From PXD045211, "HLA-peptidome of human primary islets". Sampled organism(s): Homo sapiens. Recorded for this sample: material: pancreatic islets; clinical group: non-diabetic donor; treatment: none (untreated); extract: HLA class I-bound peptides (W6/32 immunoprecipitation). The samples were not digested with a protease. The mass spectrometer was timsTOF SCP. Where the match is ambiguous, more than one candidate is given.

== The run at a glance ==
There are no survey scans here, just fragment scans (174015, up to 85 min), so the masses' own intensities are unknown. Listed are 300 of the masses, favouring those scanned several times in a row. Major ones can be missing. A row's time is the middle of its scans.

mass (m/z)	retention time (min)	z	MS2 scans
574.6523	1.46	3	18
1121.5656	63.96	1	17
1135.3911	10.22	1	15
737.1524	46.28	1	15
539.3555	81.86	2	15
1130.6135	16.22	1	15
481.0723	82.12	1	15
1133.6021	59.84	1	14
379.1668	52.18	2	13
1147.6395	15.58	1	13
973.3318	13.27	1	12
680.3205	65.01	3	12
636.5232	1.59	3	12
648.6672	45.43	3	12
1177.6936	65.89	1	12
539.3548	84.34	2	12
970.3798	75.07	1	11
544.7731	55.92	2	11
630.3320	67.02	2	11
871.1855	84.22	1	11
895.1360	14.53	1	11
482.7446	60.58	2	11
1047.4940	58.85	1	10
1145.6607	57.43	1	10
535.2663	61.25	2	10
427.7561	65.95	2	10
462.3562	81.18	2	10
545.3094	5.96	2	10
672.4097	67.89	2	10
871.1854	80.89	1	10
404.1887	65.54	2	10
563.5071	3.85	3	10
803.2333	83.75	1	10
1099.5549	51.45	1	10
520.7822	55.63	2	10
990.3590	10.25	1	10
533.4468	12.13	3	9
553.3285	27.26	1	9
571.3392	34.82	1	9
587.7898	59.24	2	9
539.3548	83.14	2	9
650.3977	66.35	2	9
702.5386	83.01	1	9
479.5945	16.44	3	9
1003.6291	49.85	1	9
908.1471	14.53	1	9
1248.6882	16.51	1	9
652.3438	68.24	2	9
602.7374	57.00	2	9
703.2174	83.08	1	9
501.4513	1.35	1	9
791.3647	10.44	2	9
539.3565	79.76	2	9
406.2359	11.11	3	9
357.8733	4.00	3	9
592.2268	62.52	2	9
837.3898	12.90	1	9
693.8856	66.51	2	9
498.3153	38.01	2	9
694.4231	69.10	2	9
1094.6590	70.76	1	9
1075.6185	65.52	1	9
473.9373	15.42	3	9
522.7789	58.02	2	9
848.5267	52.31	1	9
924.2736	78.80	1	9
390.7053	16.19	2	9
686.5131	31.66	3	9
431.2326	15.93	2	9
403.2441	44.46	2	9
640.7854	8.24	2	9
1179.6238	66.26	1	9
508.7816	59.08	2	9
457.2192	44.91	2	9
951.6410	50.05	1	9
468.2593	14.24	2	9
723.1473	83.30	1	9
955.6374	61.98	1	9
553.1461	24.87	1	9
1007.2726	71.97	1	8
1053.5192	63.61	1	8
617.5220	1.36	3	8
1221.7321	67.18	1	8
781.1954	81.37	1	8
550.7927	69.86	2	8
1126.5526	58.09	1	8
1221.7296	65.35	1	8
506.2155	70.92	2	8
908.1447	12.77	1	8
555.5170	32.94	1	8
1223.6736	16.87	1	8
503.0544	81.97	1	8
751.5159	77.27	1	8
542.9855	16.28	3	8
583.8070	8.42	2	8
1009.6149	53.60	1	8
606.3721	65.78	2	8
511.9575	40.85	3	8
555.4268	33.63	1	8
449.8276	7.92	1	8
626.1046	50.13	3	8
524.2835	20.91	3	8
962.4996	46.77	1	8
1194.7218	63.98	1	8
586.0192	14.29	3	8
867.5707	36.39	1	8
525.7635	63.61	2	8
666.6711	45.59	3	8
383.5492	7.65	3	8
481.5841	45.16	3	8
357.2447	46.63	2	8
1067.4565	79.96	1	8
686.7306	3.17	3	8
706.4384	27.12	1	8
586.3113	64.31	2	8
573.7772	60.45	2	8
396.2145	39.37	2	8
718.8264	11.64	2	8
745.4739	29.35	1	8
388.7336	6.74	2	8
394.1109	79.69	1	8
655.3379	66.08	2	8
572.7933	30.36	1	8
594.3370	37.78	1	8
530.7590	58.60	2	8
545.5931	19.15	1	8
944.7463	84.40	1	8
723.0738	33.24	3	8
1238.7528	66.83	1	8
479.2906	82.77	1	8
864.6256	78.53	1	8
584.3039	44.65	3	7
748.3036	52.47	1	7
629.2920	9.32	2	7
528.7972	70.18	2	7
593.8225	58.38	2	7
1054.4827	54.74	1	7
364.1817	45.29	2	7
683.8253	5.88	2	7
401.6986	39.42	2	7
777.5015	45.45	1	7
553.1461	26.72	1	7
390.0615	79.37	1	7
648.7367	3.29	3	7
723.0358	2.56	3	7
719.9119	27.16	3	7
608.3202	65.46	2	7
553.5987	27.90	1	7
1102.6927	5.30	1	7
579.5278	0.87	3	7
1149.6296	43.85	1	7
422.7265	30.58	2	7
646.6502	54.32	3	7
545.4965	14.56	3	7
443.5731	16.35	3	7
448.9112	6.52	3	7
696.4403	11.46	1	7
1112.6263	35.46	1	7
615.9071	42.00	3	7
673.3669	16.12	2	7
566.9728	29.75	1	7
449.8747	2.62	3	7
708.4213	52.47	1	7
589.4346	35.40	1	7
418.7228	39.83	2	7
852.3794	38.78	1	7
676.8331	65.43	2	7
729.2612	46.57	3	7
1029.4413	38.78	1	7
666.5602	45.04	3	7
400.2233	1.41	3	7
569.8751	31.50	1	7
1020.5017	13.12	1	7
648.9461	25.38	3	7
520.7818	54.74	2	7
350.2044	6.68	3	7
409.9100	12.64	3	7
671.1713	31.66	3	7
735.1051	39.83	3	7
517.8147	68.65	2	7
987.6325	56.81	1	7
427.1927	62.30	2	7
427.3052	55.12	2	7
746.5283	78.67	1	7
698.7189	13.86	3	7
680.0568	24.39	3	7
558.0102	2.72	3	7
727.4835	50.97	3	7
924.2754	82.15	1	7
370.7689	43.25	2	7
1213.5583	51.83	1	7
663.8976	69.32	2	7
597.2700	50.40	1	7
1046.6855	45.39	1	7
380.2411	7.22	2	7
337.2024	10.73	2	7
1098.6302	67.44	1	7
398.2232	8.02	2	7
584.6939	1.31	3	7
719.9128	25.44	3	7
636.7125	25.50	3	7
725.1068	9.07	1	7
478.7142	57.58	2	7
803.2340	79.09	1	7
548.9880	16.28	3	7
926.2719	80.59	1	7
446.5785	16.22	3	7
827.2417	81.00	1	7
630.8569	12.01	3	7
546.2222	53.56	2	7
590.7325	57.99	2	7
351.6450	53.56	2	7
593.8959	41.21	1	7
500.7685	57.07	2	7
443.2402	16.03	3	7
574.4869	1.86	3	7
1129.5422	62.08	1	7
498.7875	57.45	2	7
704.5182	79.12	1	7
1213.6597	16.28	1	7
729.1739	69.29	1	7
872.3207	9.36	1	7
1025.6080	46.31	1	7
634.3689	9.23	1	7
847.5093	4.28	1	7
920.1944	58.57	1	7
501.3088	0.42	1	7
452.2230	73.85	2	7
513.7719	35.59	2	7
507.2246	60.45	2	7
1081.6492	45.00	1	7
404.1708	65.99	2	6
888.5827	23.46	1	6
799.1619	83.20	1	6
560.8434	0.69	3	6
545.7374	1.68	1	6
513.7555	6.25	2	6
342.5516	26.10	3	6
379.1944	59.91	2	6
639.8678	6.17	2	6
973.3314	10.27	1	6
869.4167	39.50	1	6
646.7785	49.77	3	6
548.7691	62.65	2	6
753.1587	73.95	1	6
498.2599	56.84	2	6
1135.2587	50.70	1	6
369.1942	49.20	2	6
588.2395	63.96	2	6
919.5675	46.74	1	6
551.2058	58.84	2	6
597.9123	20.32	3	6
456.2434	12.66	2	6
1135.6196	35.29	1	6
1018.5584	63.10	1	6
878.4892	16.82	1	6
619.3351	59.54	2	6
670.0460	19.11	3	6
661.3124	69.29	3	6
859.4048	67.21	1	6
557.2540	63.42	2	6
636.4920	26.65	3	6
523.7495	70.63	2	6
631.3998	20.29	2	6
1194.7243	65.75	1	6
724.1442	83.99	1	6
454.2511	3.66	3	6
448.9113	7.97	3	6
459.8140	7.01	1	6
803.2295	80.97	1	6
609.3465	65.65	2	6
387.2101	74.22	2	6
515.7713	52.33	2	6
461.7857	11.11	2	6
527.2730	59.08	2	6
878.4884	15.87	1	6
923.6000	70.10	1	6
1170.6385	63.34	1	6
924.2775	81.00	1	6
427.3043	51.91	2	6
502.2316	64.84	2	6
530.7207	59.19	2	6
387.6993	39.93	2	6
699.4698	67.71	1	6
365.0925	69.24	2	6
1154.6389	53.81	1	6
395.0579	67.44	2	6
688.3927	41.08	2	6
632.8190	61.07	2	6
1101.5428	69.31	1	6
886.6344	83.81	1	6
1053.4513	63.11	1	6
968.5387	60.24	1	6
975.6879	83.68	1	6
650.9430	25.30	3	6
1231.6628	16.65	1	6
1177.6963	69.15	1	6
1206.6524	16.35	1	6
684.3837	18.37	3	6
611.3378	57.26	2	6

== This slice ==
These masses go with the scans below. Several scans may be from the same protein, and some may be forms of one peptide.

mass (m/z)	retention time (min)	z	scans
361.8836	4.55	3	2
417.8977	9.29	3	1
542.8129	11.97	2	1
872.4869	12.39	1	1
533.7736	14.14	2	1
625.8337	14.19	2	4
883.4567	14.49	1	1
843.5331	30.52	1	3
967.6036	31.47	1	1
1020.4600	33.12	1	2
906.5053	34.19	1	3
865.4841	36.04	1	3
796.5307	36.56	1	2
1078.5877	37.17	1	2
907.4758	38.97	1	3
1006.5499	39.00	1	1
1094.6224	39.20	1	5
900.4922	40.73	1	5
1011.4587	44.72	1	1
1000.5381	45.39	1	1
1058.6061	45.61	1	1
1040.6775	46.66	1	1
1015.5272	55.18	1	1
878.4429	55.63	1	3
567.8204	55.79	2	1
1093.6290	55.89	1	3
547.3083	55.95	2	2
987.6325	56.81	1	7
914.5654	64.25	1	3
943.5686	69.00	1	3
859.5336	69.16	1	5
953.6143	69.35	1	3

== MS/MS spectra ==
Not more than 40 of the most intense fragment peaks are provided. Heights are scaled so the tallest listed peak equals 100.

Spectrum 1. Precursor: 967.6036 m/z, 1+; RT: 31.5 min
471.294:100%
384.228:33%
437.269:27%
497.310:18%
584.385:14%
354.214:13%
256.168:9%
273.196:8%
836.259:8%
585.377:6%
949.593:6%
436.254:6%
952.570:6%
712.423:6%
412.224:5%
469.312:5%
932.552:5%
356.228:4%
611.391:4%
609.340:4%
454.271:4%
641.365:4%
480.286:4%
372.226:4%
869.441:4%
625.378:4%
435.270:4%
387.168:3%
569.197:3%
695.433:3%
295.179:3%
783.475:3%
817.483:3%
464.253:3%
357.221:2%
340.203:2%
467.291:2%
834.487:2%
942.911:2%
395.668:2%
Assignments: y4 at 471.294, y5 +I at 584.385, y6 +Q at 712.423, y7 +A at 783.475, b3 +ALA at 256.168, b4 +Q at 384.228, b5 +I at 497.310, y3-H2O at 356.228, y4-NH3 at 454.271, y6-NH3 at 695.433, b5-NH3 at 480.286, a5 at 469.312, p-H2O at 949.593, internal PQK at 354.214
Call: ALAQIPQKV
Posterior probability: 99%

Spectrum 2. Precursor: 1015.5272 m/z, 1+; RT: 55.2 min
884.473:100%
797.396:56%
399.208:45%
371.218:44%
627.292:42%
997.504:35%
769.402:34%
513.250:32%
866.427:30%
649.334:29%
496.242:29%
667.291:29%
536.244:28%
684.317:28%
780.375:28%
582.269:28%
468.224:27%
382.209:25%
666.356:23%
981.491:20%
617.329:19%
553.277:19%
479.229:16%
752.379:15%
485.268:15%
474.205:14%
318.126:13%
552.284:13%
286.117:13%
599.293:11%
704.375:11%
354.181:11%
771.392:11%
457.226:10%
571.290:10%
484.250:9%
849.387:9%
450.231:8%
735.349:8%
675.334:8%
Assignments: y6 at 617.329, y9 +PGI at 884.473, b3 +MPG at 286.117, b4 +I at 399.208, b5 +N at 513.250, b6 +N at 627.292, b7 +G at 684.317, b8 +L at 797.396, y5-H2O at 485.268, y8-H2O at 769.402, b7-NH3 at 667.291, b8-NH3 at 780.375, b9-H2O at 866.427, a6 at 599.293, p-H2O at 997.504, internal PGIN at 382.209, internal PGINNG at 553.277
Call: MPGINNGLSL
Posterior probability: 99%

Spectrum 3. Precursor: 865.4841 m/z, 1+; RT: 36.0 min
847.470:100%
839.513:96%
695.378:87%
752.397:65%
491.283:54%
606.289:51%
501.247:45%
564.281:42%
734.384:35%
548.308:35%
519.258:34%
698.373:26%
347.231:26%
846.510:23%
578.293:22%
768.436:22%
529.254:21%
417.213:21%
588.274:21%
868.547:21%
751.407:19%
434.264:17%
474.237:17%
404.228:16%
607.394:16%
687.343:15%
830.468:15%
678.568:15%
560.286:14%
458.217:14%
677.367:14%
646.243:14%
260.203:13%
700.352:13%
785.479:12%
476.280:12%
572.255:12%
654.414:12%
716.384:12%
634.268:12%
Assignments: y2 +KI at 260.203, y3 +S at 347.231, y4 +S at 434.264, y5 +G at 491.283, y6 +G at 548.308, y7 +F at 695.378, b6 at 519.258, b7 +S at 606.289, b8 +K at 734.384, y7-H2O at 677.367, b6-H2O at 501.247, b7-H2O at 588.274, b8-H2O at 716.384, a7 at 578.293, p-H2O at 847.470
Call: GLFGGSSKI
Posterior probability: 99%

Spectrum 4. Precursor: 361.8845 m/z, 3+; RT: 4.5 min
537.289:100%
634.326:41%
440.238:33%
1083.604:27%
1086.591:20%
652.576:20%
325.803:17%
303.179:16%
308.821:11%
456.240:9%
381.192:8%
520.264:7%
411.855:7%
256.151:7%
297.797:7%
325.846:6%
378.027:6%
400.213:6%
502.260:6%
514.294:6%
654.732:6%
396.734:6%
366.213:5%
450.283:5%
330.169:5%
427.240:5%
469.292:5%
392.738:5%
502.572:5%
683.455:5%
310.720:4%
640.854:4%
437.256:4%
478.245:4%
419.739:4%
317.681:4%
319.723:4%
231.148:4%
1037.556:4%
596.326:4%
Assignments: y3 +GAR at 303.179, y4 +H at 440.238, y5 +P at 537.289, y6(2+) +P at 317.681, b4 at 450.283, b8(2+) at 419.739, y5-NH3 at 520.264
Call: RVPPPPHGAR
Posterior probability: 99%

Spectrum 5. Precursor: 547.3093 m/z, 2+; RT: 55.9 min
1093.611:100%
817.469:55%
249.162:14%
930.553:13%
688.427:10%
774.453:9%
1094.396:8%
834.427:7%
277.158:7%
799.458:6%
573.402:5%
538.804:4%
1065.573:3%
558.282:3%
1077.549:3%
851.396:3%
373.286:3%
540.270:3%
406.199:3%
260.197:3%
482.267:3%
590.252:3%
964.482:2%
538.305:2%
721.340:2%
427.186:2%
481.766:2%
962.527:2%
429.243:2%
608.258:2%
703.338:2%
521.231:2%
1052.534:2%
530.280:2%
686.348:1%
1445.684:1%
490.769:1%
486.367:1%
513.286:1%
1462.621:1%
Assignments: y2 +KI at 260.197, y3 +L at 373.286, y4 +L at 486.367, y5 +S at 573.402, y6 +D at 688.427, y7 +E at 817.469, y8 +L at 930.553, b2 +YL at 277.158, b3 +E at 406.199, b4 +D at 521.231, b5 +S at 608.258, b6 +L at 721.340, b7 +L at 834.427, b8 +K at 962.527, b8(2+) at 481.766, y7-H2O at 799.458, b5-H2O at 590.252, b6-H2O at 703.338, a2 at 249.162, p-H2O(2+) at 538.305, p-NH3(2+) at 538.804, p at 1093.611, internal DSLL at 429.243
Call: YLEDSLLKI
Posterior probability: 99%

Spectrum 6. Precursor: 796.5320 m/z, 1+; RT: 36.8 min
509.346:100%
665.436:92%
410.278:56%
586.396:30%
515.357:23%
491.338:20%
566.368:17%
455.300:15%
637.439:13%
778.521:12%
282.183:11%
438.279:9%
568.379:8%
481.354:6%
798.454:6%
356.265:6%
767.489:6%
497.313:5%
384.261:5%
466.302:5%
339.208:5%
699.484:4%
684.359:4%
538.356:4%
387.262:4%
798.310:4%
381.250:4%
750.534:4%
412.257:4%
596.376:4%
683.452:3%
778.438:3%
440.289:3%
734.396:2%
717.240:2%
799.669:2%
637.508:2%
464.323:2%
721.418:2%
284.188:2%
Assignments: y4 at 387.262, y5 +K at 515.357, y6 +A at 586.396, y7 +I at 699.484, b3 +PIA at 282.183, b4 +K at 410.278, b5 +V at 509.346, b6 +G at 566.368, b7 +V at 665.436, b5-H2O at 491.338, a5 at 481.354, a7 at 637.439, p-H2O at 778.521, internal KVGV at 384.261
Call: PIAKVGVL
Posterior probability: 99%

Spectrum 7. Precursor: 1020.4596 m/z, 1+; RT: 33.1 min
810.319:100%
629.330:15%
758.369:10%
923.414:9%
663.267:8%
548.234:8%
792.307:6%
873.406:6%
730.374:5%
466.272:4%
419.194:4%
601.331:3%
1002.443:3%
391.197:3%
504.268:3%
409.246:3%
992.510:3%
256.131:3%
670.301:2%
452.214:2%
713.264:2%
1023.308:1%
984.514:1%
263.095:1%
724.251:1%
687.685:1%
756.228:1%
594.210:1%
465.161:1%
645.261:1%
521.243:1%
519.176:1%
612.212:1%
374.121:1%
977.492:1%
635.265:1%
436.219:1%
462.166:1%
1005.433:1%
Assignments: y2 +DE at 263.095, y5 +GYE at 612.212, y6 +T at 713.264, y7 +P at 810.319, y8 +L at 923.414, b4 at 409.246, b5 +G at 466.272, b6 +Y at 629.330, b7 +E at 758.369, b8 +D at 873.406, y3-H2O at 374.121, y5-H2O at 594.210, y7-H2O at 792.307, a6 at 601.331, a7 at 730.374, p-H2O at 1002.443, internal PTG at 256.131, internal PTGY at 419.194, internal GYED at 465.161, internal PTGYE at 548.234, internal PTGYED at 663.267
Call: PLPTGYEDE
Posterior probability: 99%

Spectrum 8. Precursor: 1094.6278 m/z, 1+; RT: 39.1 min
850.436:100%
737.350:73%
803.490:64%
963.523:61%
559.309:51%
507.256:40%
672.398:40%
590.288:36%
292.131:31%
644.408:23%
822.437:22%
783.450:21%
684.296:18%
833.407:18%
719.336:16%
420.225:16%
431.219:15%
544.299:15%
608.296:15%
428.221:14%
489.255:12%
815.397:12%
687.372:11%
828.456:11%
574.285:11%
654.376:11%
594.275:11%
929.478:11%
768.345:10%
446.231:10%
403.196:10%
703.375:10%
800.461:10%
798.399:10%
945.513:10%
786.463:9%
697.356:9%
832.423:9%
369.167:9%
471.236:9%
Assignments: y7 at 803.490, b2 +YQ at 292.131, b3 +K at 420.225, b4 +S at 507.256, b6 +TE at 737.350, b7 +L at 850.436, b8 +L at 963.523, y7-NH3 at 786.463, b4-H2O at 489.255, b5-H2O at 590.288, b6-H2O at 719.336, b7-H2O at 832.423, b7-NH3 at 833.407, b8-H2O at 945.513, a7 at 822.437, internal STEL at 431.219, internal KSTE at 446.231
Call: YQKSTELLI
Posterior probability: 99%

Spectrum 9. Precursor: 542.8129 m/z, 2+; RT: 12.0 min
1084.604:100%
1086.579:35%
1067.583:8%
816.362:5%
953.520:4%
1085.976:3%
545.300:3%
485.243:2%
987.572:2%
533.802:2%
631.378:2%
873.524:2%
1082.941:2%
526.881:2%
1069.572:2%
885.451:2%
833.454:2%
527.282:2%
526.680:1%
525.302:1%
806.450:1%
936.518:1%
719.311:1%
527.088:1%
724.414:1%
Assignments: y6 at 631.378, y8 +NK at 873.524, y9 +N at 987.572, b7 at 724.414, b9 +TQ at 953.520, b9-NH3 at 936.518, p-H2O(2+) at 533.802, p at 1084.604
Call: PNNKAAKTQL
Posterior probability: 90%

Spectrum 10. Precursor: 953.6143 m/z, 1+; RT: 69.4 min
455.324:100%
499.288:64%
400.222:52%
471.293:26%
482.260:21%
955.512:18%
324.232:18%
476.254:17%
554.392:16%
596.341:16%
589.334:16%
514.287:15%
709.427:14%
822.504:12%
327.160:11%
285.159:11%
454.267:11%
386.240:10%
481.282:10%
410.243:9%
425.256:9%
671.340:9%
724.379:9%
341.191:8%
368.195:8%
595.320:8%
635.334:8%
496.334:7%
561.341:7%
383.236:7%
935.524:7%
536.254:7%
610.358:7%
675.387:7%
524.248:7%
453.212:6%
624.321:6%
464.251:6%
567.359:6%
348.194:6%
Assignments: y4 at 455.324, y5 +V at 554.392, b4 at 400.222, b5 +V at 499.288, b6 +P at 596.341, b7 +I at 709.427, b8 +L at 822.504, b5-H2O at 481.282, b5-NH3 at 482.260, a5 at 471.293, internal ANV at 285.159, internal PIL at 324.232
Call: TIANVPILI
Posterior probability: 99%

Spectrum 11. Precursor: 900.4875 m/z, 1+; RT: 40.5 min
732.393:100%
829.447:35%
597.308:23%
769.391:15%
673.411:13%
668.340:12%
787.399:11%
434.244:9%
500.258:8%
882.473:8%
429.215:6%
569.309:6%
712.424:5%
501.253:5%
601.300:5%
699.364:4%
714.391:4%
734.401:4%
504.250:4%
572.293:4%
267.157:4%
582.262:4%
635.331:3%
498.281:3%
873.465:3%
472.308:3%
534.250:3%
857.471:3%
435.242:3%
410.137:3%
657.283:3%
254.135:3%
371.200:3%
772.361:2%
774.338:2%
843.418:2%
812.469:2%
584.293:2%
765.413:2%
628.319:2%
Assignments: y7 at 732.393, y8 +P at 829.447, b5 at 434.244, b6 +Y at 597.308, b7 +A at 668.340, b8 +T at 769.391, y7-H2O at 714.391, a6 at 569.309, p-H2O at 882.473, internal PPAY at 429.215, internal PPAYA at 500.258, internal PAYAT at 504.250, internal PPAYAT at 601.300, b5 13C at 435.242, internal PPAYA 13C at 501.253
Call: APPPAYATL
Posterior probability: 99%

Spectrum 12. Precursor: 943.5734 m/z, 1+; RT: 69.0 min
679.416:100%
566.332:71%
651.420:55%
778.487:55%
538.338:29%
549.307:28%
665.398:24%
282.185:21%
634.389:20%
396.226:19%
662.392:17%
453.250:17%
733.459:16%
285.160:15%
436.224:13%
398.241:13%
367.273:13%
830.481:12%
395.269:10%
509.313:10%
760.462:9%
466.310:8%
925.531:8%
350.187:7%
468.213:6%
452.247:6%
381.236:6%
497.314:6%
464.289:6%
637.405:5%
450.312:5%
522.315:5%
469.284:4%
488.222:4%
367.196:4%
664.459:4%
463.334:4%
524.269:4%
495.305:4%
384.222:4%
Assignments: y5 at 549.307, y6 +I at 662.392, y8 +PA at 830.481, b3 +LPA at 282.185, b4 +I at 395.269, b5 +N at 509.313, b6 +G at 566.332, b7 +I at 679.416, b8 +V at 778.487, a4 at 367.273, a6 at 538.338, a7 at 651.420, internal ING at 285.160, internal NGIV at 384.222, internal PAIN at 396.226, internal INGI at 398.241, internal PAING at 453.250
Call: LPAINGIVF
Posterior probability: 99%

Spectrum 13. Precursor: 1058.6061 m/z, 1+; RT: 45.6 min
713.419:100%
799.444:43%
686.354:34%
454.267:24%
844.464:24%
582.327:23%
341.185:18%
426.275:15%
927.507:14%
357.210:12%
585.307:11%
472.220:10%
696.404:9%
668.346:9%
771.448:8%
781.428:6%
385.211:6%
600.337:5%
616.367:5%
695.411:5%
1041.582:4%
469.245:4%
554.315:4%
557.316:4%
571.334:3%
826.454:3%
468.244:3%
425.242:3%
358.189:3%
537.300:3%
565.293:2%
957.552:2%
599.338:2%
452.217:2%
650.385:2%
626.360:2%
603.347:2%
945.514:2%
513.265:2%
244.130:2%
Assignments: y5 at 616.367, y6 +P at 713.419, y7 +M at 844.464, y8 +I at 957.552, b5 at 571.334, b6 +D at 686.354, b7 +I at 799.444, b8 +Q at 927.507, y5-NH3 at 599.338, y6-H2O at 695.411, y6-NH3 at 696.404, y7-H2O at 826.454, b5-NH3 at 554.315, b6-H2O at 668.346, b7-H2O at 781.428, a7 at 771.448, p-NH3 at 1041.582, internal KD at 244.130, internal PKD at 341.185, internal KDI at 357.210, internal PKDI at 454.267, internal MPKD at 472.220, internal PKDIQ at 582.327
Call: TIMPKDIQL
Posterior probability: 99%

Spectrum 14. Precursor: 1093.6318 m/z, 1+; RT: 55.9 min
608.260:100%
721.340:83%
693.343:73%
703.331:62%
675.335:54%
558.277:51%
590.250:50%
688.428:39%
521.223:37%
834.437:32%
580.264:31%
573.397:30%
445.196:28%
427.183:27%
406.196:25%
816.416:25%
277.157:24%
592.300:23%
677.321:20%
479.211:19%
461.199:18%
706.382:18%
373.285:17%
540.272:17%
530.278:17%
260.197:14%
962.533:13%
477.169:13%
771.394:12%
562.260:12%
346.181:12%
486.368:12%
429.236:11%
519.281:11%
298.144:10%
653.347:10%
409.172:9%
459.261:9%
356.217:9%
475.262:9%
The same neutral mass as scan 5, in a different charge state and at about the same time. Shared peaks include scan 5's b6, b7, b8, y2, y3, y4, y5 and y6.
Assignments: y2 +KI at 260.197, y3 +L at 373.285, y4 +L at 486.368, y5 +S at 573.397, y6 +D at 688.428, b2 +YL at 277.157, b3 +E at 406.196, b4 +D at 521.223, b5 +S at 608.260, b6 +L at 721.340, b7 +L at 834.437, b8 +K at 962.533, b5-H2O at 590.250, b6-H2O at 703.331, b7-H2O at 816.416, a5 at 580.264, a6 at 693.343, internal DSLL at 429.236, internal LEDS at 445.196
Call: YLEDSLLKI
Posterior probability: 99%

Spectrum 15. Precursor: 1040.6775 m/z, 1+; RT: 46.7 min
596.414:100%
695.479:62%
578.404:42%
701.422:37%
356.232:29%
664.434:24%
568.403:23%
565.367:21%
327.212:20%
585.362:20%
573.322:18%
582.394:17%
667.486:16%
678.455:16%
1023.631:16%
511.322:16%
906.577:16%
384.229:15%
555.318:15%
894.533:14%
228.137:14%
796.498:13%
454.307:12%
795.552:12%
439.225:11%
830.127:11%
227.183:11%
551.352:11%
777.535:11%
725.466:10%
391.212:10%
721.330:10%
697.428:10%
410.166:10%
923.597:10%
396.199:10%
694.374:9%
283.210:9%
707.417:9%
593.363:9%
Assignments: y5 at 573.322, y6 +K at 701.422, b2 +LL at 227.183, b5 +IKQ at 596.414, b6 +V at 695.479, b8 +VE at 923.597, y5-H2O at 555.318, y7-H2O at 796.498, b5-H2O at 578.404, b6-NH3 at 678.455, b7-NH3 at 777.535, b8-NH3 at 906.577, a6 at 667.486, p-NH3 at 1023.631, internal QV at 228.137, internal KQV at 356.232
Call: LLIKQVVEV
Posterior probability: 99%

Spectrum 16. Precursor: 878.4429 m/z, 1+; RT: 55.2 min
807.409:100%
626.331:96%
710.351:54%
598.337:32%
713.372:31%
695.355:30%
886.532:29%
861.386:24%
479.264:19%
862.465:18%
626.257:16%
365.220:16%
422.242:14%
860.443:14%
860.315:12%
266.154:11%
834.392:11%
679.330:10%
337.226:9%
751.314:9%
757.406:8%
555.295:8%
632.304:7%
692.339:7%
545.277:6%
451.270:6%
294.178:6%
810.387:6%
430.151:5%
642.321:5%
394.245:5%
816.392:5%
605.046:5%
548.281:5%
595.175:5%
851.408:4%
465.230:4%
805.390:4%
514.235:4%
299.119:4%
Assignments: y5 at 514.235, y7 +PV at 710.351, y8 +P at 807.409, b3 +APP at 266.154, b4 +V at 365.220, b5 +G at 422.242, b6 +G at 479.264, b7 +F at 626.331, b8 +S at 713.372, y7-H2O at 692.339, b8-H2O at 695.355, a4 at 337.226, a5 at 394.245, a6 at 451.270, a7 at 598.337, p-H2O at 860.443, internal PPV at 294.178, internal PVGGFS at 545.277, internal PPVGGF at 555.295
Call: APPVGGFSF
Posterior probability: 99%

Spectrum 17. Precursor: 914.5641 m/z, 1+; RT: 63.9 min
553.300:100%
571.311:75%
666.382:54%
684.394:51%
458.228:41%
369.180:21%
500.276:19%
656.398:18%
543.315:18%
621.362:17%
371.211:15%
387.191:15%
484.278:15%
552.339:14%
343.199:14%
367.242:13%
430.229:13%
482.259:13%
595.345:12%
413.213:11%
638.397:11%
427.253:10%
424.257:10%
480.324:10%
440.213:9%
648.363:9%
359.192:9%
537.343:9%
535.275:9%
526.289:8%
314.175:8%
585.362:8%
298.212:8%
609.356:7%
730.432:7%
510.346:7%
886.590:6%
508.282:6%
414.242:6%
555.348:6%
Assignments: y7 at 730.432, b3 +ALI at 298.212, b4 +E at 427.253, b5 +G at 484.278, b6 +S at 571.311, b7 +L at 684.394, b6-H2O at 553.300, b7-H2O at 666.382, a6 at 543.315, a7 at 656.398, internal IEGS at 387.191
Call: ALIEGSLLV
Posterior probability: 99%

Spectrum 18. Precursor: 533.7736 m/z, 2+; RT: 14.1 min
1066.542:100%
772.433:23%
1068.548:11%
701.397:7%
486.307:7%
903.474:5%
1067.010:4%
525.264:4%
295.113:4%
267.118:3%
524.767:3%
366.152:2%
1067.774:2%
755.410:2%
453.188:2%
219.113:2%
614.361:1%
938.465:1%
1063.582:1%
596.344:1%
Assignments: y4 at 486.307, y5 +Q at 614.361, y6 +S at 701.397, y7 +A at 772.433, y8 +M at 903.474, b2 +YM at 295.113, b3 +A at 366.152, b4 +S at 453.188, y7-NH3 at 755.410, a2 at 267.118, p-H2O(2+) at 524.767, p-NH3(2+) at 525.264, p at 1066.542
Call: YMASQPKNK
Posterior probability: 99%

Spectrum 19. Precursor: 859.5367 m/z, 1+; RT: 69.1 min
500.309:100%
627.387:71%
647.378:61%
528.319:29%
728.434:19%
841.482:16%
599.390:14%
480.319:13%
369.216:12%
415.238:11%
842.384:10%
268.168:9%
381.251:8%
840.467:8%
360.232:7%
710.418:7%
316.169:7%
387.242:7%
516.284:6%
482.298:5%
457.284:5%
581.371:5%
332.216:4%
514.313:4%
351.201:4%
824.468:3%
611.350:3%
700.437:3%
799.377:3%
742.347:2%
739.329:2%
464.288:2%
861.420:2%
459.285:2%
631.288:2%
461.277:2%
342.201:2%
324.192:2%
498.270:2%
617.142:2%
Assignments: y3 +VTI at 332.216, y5 +PA at 500.309, y6 +F at 647.378, b3 +LVF at 360.232, b4 +P at 457.284, b5 +A at 528.319, b6 +V at 627.387, b7 +T at 728.434, y5-H2O at 482.298, b7-H2O at 710.418, a6 at 599.390, a7 at 700.437, internal PAV at 268.168, internal FPA at 316.169, internal PAVT at 369.216, internal VFPA at 415.238
Call: LVFPAVTI
Posterior probability: 90%
Other possibilities: LVFPAVTL (prob. 10%)
These differ only by I and L, which have the same mass.

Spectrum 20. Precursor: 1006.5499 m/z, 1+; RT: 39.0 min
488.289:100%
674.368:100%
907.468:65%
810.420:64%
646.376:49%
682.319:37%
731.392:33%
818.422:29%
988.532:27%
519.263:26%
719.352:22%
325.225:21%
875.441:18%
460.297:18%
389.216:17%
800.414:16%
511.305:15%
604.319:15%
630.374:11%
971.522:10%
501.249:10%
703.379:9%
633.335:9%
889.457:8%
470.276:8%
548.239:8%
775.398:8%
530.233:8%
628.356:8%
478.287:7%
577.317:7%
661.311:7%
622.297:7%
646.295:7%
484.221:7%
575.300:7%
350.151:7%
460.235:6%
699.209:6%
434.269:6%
Assignments: y5 at 519.263, y6 +Y at 682.319, y7 +K at 810.420, y8 +P at 907.468, b3 +VPK at 325.225, b4 +Y at 488.289, b5 +W at 674.368, b6 +G at 731.392, b7 +S at 818.422, b8 +G at 875.441, y5-H2O at 501.249, y8-H2O at 889.457, b4-H2O at 470.276, b7-H2O at 800.414, a4 at 460.297, a5 at 646.376, p-H2O at 988.532, internal YW at 350.151, internal PKY at 389.216, internal PKYW at 575.300, internal PKYWGS at 719.352
Call: VPKYWGSGL
Posterior probability: 99%

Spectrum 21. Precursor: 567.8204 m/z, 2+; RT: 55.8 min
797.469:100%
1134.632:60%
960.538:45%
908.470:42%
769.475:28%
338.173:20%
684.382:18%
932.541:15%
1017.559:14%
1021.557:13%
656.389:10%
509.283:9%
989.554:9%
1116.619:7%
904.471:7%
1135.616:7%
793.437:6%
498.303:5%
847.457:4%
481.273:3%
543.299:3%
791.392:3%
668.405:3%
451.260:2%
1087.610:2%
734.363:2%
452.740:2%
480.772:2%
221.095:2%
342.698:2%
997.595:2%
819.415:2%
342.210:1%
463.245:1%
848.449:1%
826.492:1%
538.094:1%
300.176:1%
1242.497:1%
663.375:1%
Assignments: y3 +YGV at 338.173, y4 +I at 451.260, y6 +RW at 793.437, y7 +D at 908.470, y8 +L at 1021.557, b3 +ILD at 342.210, b4 +R at 498.303, b5 +W at 684.382, b5(2+) at 342.698, b6 +I at 797.469, b7 +Y at 960.538, b7(2+) at 480.772, b8 +G at 1017.559, b8(2+) at 509.283, b4-NH3 at 481.273, a5 at 656.389, a6 at 769.475, a7 at 932.541, a8 at 989.554, p at 1134.632, internal YG at 221.095, internal WI at 300.176
Call: ILDRWIYGV
Posterior probability: 99%

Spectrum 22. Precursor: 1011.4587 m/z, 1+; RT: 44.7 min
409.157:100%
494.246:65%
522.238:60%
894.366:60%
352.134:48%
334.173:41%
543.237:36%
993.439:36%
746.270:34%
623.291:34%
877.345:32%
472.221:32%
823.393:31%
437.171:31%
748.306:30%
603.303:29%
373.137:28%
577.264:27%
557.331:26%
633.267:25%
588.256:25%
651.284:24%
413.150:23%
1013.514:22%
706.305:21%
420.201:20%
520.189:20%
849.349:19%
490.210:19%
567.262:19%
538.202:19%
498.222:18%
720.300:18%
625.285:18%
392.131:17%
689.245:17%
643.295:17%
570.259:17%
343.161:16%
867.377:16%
Assignments: y4 at 490.210, y5 +I at 603.303, y7 +YG at 823.393, b3 +GMY at 352.134, b4 +G at 409.157, b5 +I at 522.238, b6 +E at 651.284, b8 +NE at 894.366, y3-H2O at 343.161, y6-NH3 at 643.295, b6-H2O at 633.267, b7-NH3 at 748.306, b8-NH3 at 877.345, a5 at 494.246, a6 at 623.291, p-H2O at 993.439, internal YGI at 334.173, internal ENE at 373.137
Call: GMYGIENEV
Posterior probability: 95%

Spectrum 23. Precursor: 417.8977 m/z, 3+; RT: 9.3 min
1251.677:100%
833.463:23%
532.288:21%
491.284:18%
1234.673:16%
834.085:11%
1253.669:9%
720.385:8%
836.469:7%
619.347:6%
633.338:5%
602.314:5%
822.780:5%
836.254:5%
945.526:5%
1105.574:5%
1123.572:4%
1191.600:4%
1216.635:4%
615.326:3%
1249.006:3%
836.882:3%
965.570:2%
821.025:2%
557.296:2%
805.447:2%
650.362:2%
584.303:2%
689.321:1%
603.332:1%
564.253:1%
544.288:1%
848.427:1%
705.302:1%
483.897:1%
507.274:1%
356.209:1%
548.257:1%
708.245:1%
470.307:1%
Assignments: y4 at 491.284, y5 +Q at 619.347, y6 +T at 720.385, b4 at 532.288, b5 +T at 633.338, b7 +QS at 848.427, b9 +KE at 1105.574, y5-NH3 at 602.314, b5-H2O at 615.326, b9-H2O(2+) at 544.288, p at 1251.677
Call: RLFDTQSKEK
Posterior probability: 99%

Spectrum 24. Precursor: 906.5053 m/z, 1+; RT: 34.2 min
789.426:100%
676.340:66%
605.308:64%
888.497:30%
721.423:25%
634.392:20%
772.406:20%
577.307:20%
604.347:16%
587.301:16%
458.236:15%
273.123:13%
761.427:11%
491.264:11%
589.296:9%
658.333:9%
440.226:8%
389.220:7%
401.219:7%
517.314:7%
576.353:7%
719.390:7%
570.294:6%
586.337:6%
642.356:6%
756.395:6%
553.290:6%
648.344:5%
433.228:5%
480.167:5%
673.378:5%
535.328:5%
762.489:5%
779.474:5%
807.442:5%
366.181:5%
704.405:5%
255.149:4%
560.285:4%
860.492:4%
Assignments: y6 at 634.392, y7 +S at 721.423, b3 +GQS at 273.123, b4 +K at 401.219, b5 +G at 458.236, b6 +F at 605.308, b7 +A at 676.340, b8 +L at 789.426, y7-NH3 at 704.405, b5-H2O at 440.226, b6-H2O at 587.301, b7-H2O at 658.333, b8-NH3 at 772.406, a6 at 577.307, a7 at 648.344, a8 at 761.427, p-H2O at 888.497, internal GFAL at 389.220
Call: GQSKGFALV
Posterior probability: 99%

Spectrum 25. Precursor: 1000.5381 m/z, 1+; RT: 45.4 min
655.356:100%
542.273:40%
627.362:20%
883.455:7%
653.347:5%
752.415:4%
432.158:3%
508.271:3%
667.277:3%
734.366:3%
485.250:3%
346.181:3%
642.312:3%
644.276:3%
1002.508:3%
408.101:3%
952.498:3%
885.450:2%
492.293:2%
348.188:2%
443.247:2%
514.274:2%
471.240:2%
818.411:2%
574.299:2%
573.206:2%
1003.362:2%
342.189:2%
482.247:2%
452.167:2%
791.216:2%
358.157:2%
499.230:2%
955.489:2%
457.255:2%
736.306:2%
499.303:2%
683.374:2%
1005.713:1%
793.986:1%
Assignments: y3 +PMV at 346.181, y6 +HGI at 653.347, b3 +AIY at 348.188, b4 +H at 485.250, b5 +G at 542.273, b6 +I at 655.356, b7 +P at 752.415, b8 +M at 883.455, a4 at 457.255, a5 at 514.274, a6 at 627.362, internal IPM at 342.189, internal YHG at 358.157, internal IYHG at 471.240
Call: AIYHGIPMV
Posterior probability: 99%

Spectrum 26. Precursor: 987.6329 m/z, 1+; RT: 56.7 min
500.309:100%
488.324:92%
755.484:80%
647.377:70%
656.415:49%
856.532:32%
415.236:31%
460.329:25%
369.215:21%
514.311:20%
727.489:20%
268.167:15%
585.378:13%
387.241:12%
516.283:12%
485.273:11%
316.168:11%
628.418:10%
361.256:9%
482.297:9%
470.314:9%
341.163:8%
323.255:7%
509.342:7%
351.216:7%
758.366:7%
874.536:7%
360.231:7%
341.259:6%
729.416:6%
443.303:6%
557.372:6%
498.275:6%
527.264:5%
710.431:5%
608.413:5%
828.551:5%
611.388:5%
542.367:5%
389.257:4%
Against scan 19, the neutral mass is about 128.10 Da heavier. Shared peaks include scan 19's y5 and y6. Shifted by that mass: scan 19's b3 to 488.324 (b4 here), b4 to 585.378 (b5 here), b5 to 656.415 (b6 here), b6 to 755.484 (b7 here), b7 to 856.532 (b8 here).
Assignments: y5 at 500.309, y6 +F at 647.377, b3 +KLV at 341.259, b4 +F at 488.324, b5 +P at 585.378, b6 +A at 656.415, b7 +V at 755.484, b8 +T at 856.532, y5-H2O at 482.297, b4-H2O at 470.314, a4 at 460.329, a6 at 628.418, a7 at 727.489, internal PAV at 268.167, internal FPA at 316.168, internal LVF at 360.231, internal PAVT at 369.215, internal VFPA at 415.236
Call: KLVFPAVTI
Posterior probability: 99%

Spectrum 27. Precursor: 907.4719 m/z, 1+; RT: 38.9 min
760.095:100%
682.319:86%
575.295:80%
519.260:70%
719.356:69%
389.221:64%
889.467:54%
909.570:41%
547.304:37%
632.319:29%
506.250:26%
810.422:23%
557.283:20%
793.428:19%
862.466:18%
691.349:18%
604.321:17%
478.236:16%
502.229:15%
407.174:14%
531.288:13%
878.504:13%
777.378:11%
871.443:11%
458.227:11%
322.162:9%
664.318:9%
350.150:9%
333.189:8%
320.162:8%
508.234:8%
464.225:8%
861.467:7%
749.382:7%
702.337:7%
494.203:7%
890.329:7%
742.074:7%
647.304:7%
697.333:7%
Relative to scan 20, the neutral mass is about 99.08 Da lighter. The peaks in common include scan 20's y5, y6 and y7. Moved by the same mass: that scan's b4 to 389.221 (b3 here), b5 to 575.295 (b4 here), b6 to 632.319 (b5 here), b7 to 719.356 (b6 here).
Assignments: y4 at 333.189, y5 +W at 519.260, y6 +Y at 682.319, y7 +K at 810.422, b3 +PKY at 389.221, b4 +W at 575.295, b5 +G at 632.319, b6 +S at 719.356, y6-H2O at 664.318, b4-H2O at 557.283, b6-NH3 at 702.337, a4 at 547.304, a5 at 604.321, p-H2O at 889.467, internal YW-CO at 322.162, internal YW at 350.150, internal YWG at 407.174, internal YWGS at 494.203
Call: PKYWGSGL
Posterior probability: 99%

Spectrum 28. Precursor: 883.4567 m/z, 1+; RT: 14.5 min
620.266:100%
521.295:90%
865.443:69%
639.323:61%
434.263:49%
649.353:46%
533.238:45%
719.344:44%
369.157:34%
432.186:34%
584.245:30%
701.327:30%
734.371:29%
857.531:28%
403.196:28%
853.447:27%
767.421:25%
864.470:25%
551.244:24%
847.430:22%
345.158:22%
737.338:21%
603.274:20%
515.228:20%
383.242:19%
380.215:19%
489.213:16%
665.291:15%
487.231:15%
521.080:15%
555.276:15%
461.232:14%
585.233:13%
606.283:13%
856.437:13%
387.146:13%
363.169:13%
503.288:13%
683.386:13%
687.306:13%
Assignments: y4 at 434.263, y5 +S at 521.295, y6 +Q at 649.353, b3 +SFQ at 363.169, b5 +ST at 551.244, b7 +SV at 737.338, y5-H2O at 503.288, b4-H2O at 432.186, b5-H2O at 533.238, b6-H2O at 620.266, b7-H2O at 719.344, p-H2O at 865.443
Call: SFQSTSVK
Posterior probability: 99%

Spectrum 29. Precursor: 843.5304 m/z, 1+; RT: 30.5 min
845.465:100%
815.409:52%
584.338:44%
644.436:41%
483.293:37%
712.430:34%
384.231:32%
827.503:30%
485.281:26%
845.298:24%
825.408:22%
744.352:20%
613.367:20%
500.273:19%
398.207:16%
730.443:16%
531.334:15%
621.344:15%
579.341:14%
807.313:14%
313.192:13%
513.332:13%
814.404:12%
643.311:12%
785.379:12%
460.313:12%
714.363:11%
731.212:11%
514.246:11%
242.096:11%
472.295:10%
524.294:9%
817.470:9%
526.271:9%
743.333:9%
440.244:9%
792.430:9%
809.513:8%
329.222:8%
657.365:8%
Assignments: y4 at 460.313, y5 +A at 531.334, y6 +L at 644.436, b3 +AQL at 313.192, b4 +A at 384.231, b5 +V at 483.293, b6 +T at 584.338, b7 +K at 712.430, y5-H2O at 513.332, internal VTK at 329.222
Call: AQLAVTKI
Posterior probability: 98%

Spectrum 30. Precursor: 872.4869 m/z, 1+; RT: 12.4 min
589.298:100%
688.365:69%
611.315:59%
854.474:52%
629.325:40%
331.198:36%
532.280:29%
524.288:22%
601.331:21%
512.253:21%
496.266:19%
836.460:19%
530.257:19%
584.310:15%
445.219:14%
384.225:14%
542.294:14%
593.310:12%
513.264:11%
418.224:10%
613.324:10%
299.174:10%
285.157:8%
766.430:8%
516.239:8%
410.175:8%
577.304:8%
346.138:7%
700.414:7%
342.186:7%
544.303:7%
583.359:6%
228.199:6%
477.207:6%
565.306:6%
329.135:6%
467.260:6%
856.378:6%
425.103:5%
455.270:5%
Assignments: y3 +SPK at 331.198, y4 +S at 418.224, y6 +GG at 532.280, y7 +G at 589.298, y8 +V at 688.365, b6 at 455.270, b7 +S at 542.294, b8 +S at 629.325, b7-H2O at 524.288, b8-H2O at 611.315, a8 at 601.331, p-H2O at 854.474
Call: ALVGGGSSPK
Posterior probability: 99%

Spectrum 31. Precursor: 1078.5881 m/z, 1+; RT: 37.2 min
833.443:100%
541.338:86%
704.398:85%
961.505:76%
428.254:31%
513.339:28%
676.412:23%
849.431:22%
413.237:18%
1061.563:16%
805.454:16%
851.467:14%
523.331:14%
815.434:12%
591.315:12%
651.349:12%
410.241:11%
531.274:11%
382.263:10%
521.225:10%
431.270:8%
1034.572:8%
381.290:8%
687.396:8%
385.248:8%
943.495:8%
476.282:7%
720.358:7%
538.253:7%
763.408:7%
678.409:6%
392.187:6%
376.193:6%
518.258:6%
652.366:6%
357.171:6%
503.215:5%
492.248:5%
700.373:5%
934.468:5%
Assignments: y4 at 538.253, b4 at 428.254, b5 +I at 541.338, b6 +Y at 704.398, b7 +E at 833.443, b8 +Q at 961.505, y4-NH3 at 521.225, b4-H2O at 410.241, b5-H2O at 523.331, b7-H2O at 815.434, b8-H2O at 943.495, a5 at 513.339, a6 at 676.412, a7 at 805.454, p-NH3 at 1061.563, internal DIY at 392.187, internal AIDI at 413.237
Call: KAIDIYEQV
Posterior probability: 99%

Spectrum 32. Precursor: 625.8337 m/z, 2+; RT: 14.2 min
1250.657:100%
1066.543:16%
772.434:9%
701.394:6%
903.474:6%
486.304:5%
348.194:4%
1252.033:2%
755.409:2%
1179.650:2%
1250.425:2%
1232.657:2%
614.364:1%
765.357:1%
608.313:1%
Relative to scan 18, the neutral mass is about 184.12 Da heavier. Shared peaks include scan 18's y4, y5, y6, y7 and y8.
Assignments: y4 at 486.304, y5 +Q at 614.364, y6 +S at 701.394, y7 +A at 772.434, y8 +M at 903.474, y9 +Y at 1066.543, b3 +ALY at 348.194, b7 at 765.357, y7-NH3 at 755.409, p at 1250.657
Call: ALYMASQPKNK
Posterior probability: 99%

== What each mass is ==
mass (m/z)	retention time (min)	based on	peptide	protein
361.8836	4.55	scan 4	RVPPPPHGAR	SCNN1A
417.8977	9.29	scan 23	RLFDTQSKEK	WDR45
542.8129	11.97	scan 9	PNNKAAKTQL	FKBP4
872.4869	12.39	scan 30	ALVGGGSSPK	WDR45
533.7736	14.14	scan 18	YMASQPKNK	COX7A2L
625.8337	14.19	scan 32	ALYMASQPKNK	COX7A2L
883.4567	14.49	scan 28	SFQSTSVK	LIMA1
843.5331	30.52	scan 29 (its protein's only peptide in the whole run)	AQLAVTKI	UBR7 (rests on one peptide)
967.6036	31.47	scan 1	ALAQIPQKV	UGT2B15 (or a close relative)
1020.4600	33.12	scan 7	PLPTGYEDE	COX6A1
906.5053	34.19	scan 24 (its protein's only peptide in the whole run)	GQSKGFALV	CPSF6 (rests on one peptide)
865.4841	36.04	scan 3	GLFGGSSKI	NAPA
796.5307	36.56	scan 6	PIAKVGVL	LIMA1
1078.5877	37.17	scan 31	KAIDIYEQV	NAPA
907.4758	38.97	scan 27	PKYWGSGL	VRK1
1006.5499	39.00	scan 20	VPKYWGSGL	VRK1
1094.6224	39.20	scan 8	YQKSTELLI	H3-3A (or a close relative)
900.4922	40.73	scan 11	APPPAYATL	SCNN1A
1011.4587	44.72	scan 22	GMYGIENEV	LDHB
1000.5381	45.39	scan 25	AIYHGIPMV	UGT2B15 (or a close relative)
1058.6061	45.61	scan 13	TIMPKDIQL	H3-3A (or a close relative)
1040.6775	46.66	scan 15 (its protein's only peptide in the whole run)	LLIKQVVEV	RCBTB1 (rests on one peptide)
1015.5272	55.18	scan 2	MPGINNGLSL	SCNN1A
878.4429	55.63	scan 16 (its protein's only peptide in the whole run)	APPVGGFSF	PSMB7 (rests on one peptide)
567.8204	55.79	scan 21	ILDRWIYGV	UGT2B15
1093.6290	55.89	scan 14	YLEDSLLKI	UGT2B15
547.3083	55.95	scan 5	YLEDSLLKI	UGT2B15
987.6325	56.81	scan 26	KLVFPAVTI	SCNN1A
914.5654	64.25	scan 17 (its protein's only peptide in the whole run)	ALIEGSLLV	IFT140 (rests on one peptide)
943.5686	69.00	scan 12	LPAINGIVF	SAR1B (or a close relative)
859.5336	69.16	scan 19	LVFPAVTI	SCNN1A (or a close relative)
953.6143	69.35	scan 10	TIANVPILI	SAR1B

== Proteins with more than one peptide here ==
- Scans 1, 5, 14, 21 and 25: 4 peptides of UDP-glucuronosyltransferase 2B15 (UGT2B15, P54855). These scans cover residues 85-101, 328-336 and 384-392 of its 530 residues. 2 of the peptides could also come from a close relative.
- Scans 2, 4, 11, 19 and 26: 5 peptides of Epithelial sodium channel subunit alpha (SCNN1A, P37088). These scans cover residues 124-132, 192-201, 321-330 and 639-647 of its 669 residues. 1 of the peptides could also come from a close relative.
- Scans 3 and 31: 2 peptides of Alpha-soluble NSF attachment protein (NAPA, P54920). These scans cover residues 30-38 and 180-188 of its 295 residues.
- Scans 6 and 28: 2 peptides of LIM domain and actin-binding protein 1 (LIMA1, Q9UHB6). These scans cover residues 497-504 and 596-603 of its 759 residues.
- Scans 8 and 13: 2 peptides of Histone H3.3 (H3-3A, P84243). These scans cover residues 55-63 and 119-127 of its 136 residues. Each could also come from a close relative.
- Scans 10 and 12: 2 peptides of Small COPII coat GTPase SAR1B (SAR1B, Q9Y6B6). These scans cover residues 90-98 and 123-131 of its 198 residues. 1 of the peptides could also come from a close relative.
- Scans 18 and 32: 2 peptides of Cytochrome c oxidase subunit 7A2-like, mitochondrial (COX7A2L, O14548). These scans cover residues 104-114 of its 114 residues.
- Scans 20 and 27: 2 peptides of Serine/threonine-protein kinase VRK1 (VRK1, Q99986). These scans cover residues 110-118 of its 396 residues.
- Scans 23 and 30: 2 peptides of WD repeat domain phosphoinositide-interacting protein 4 (WDR45, Q9Y484). These scans cover residues 64-73 and 218-227 of its 360 residues.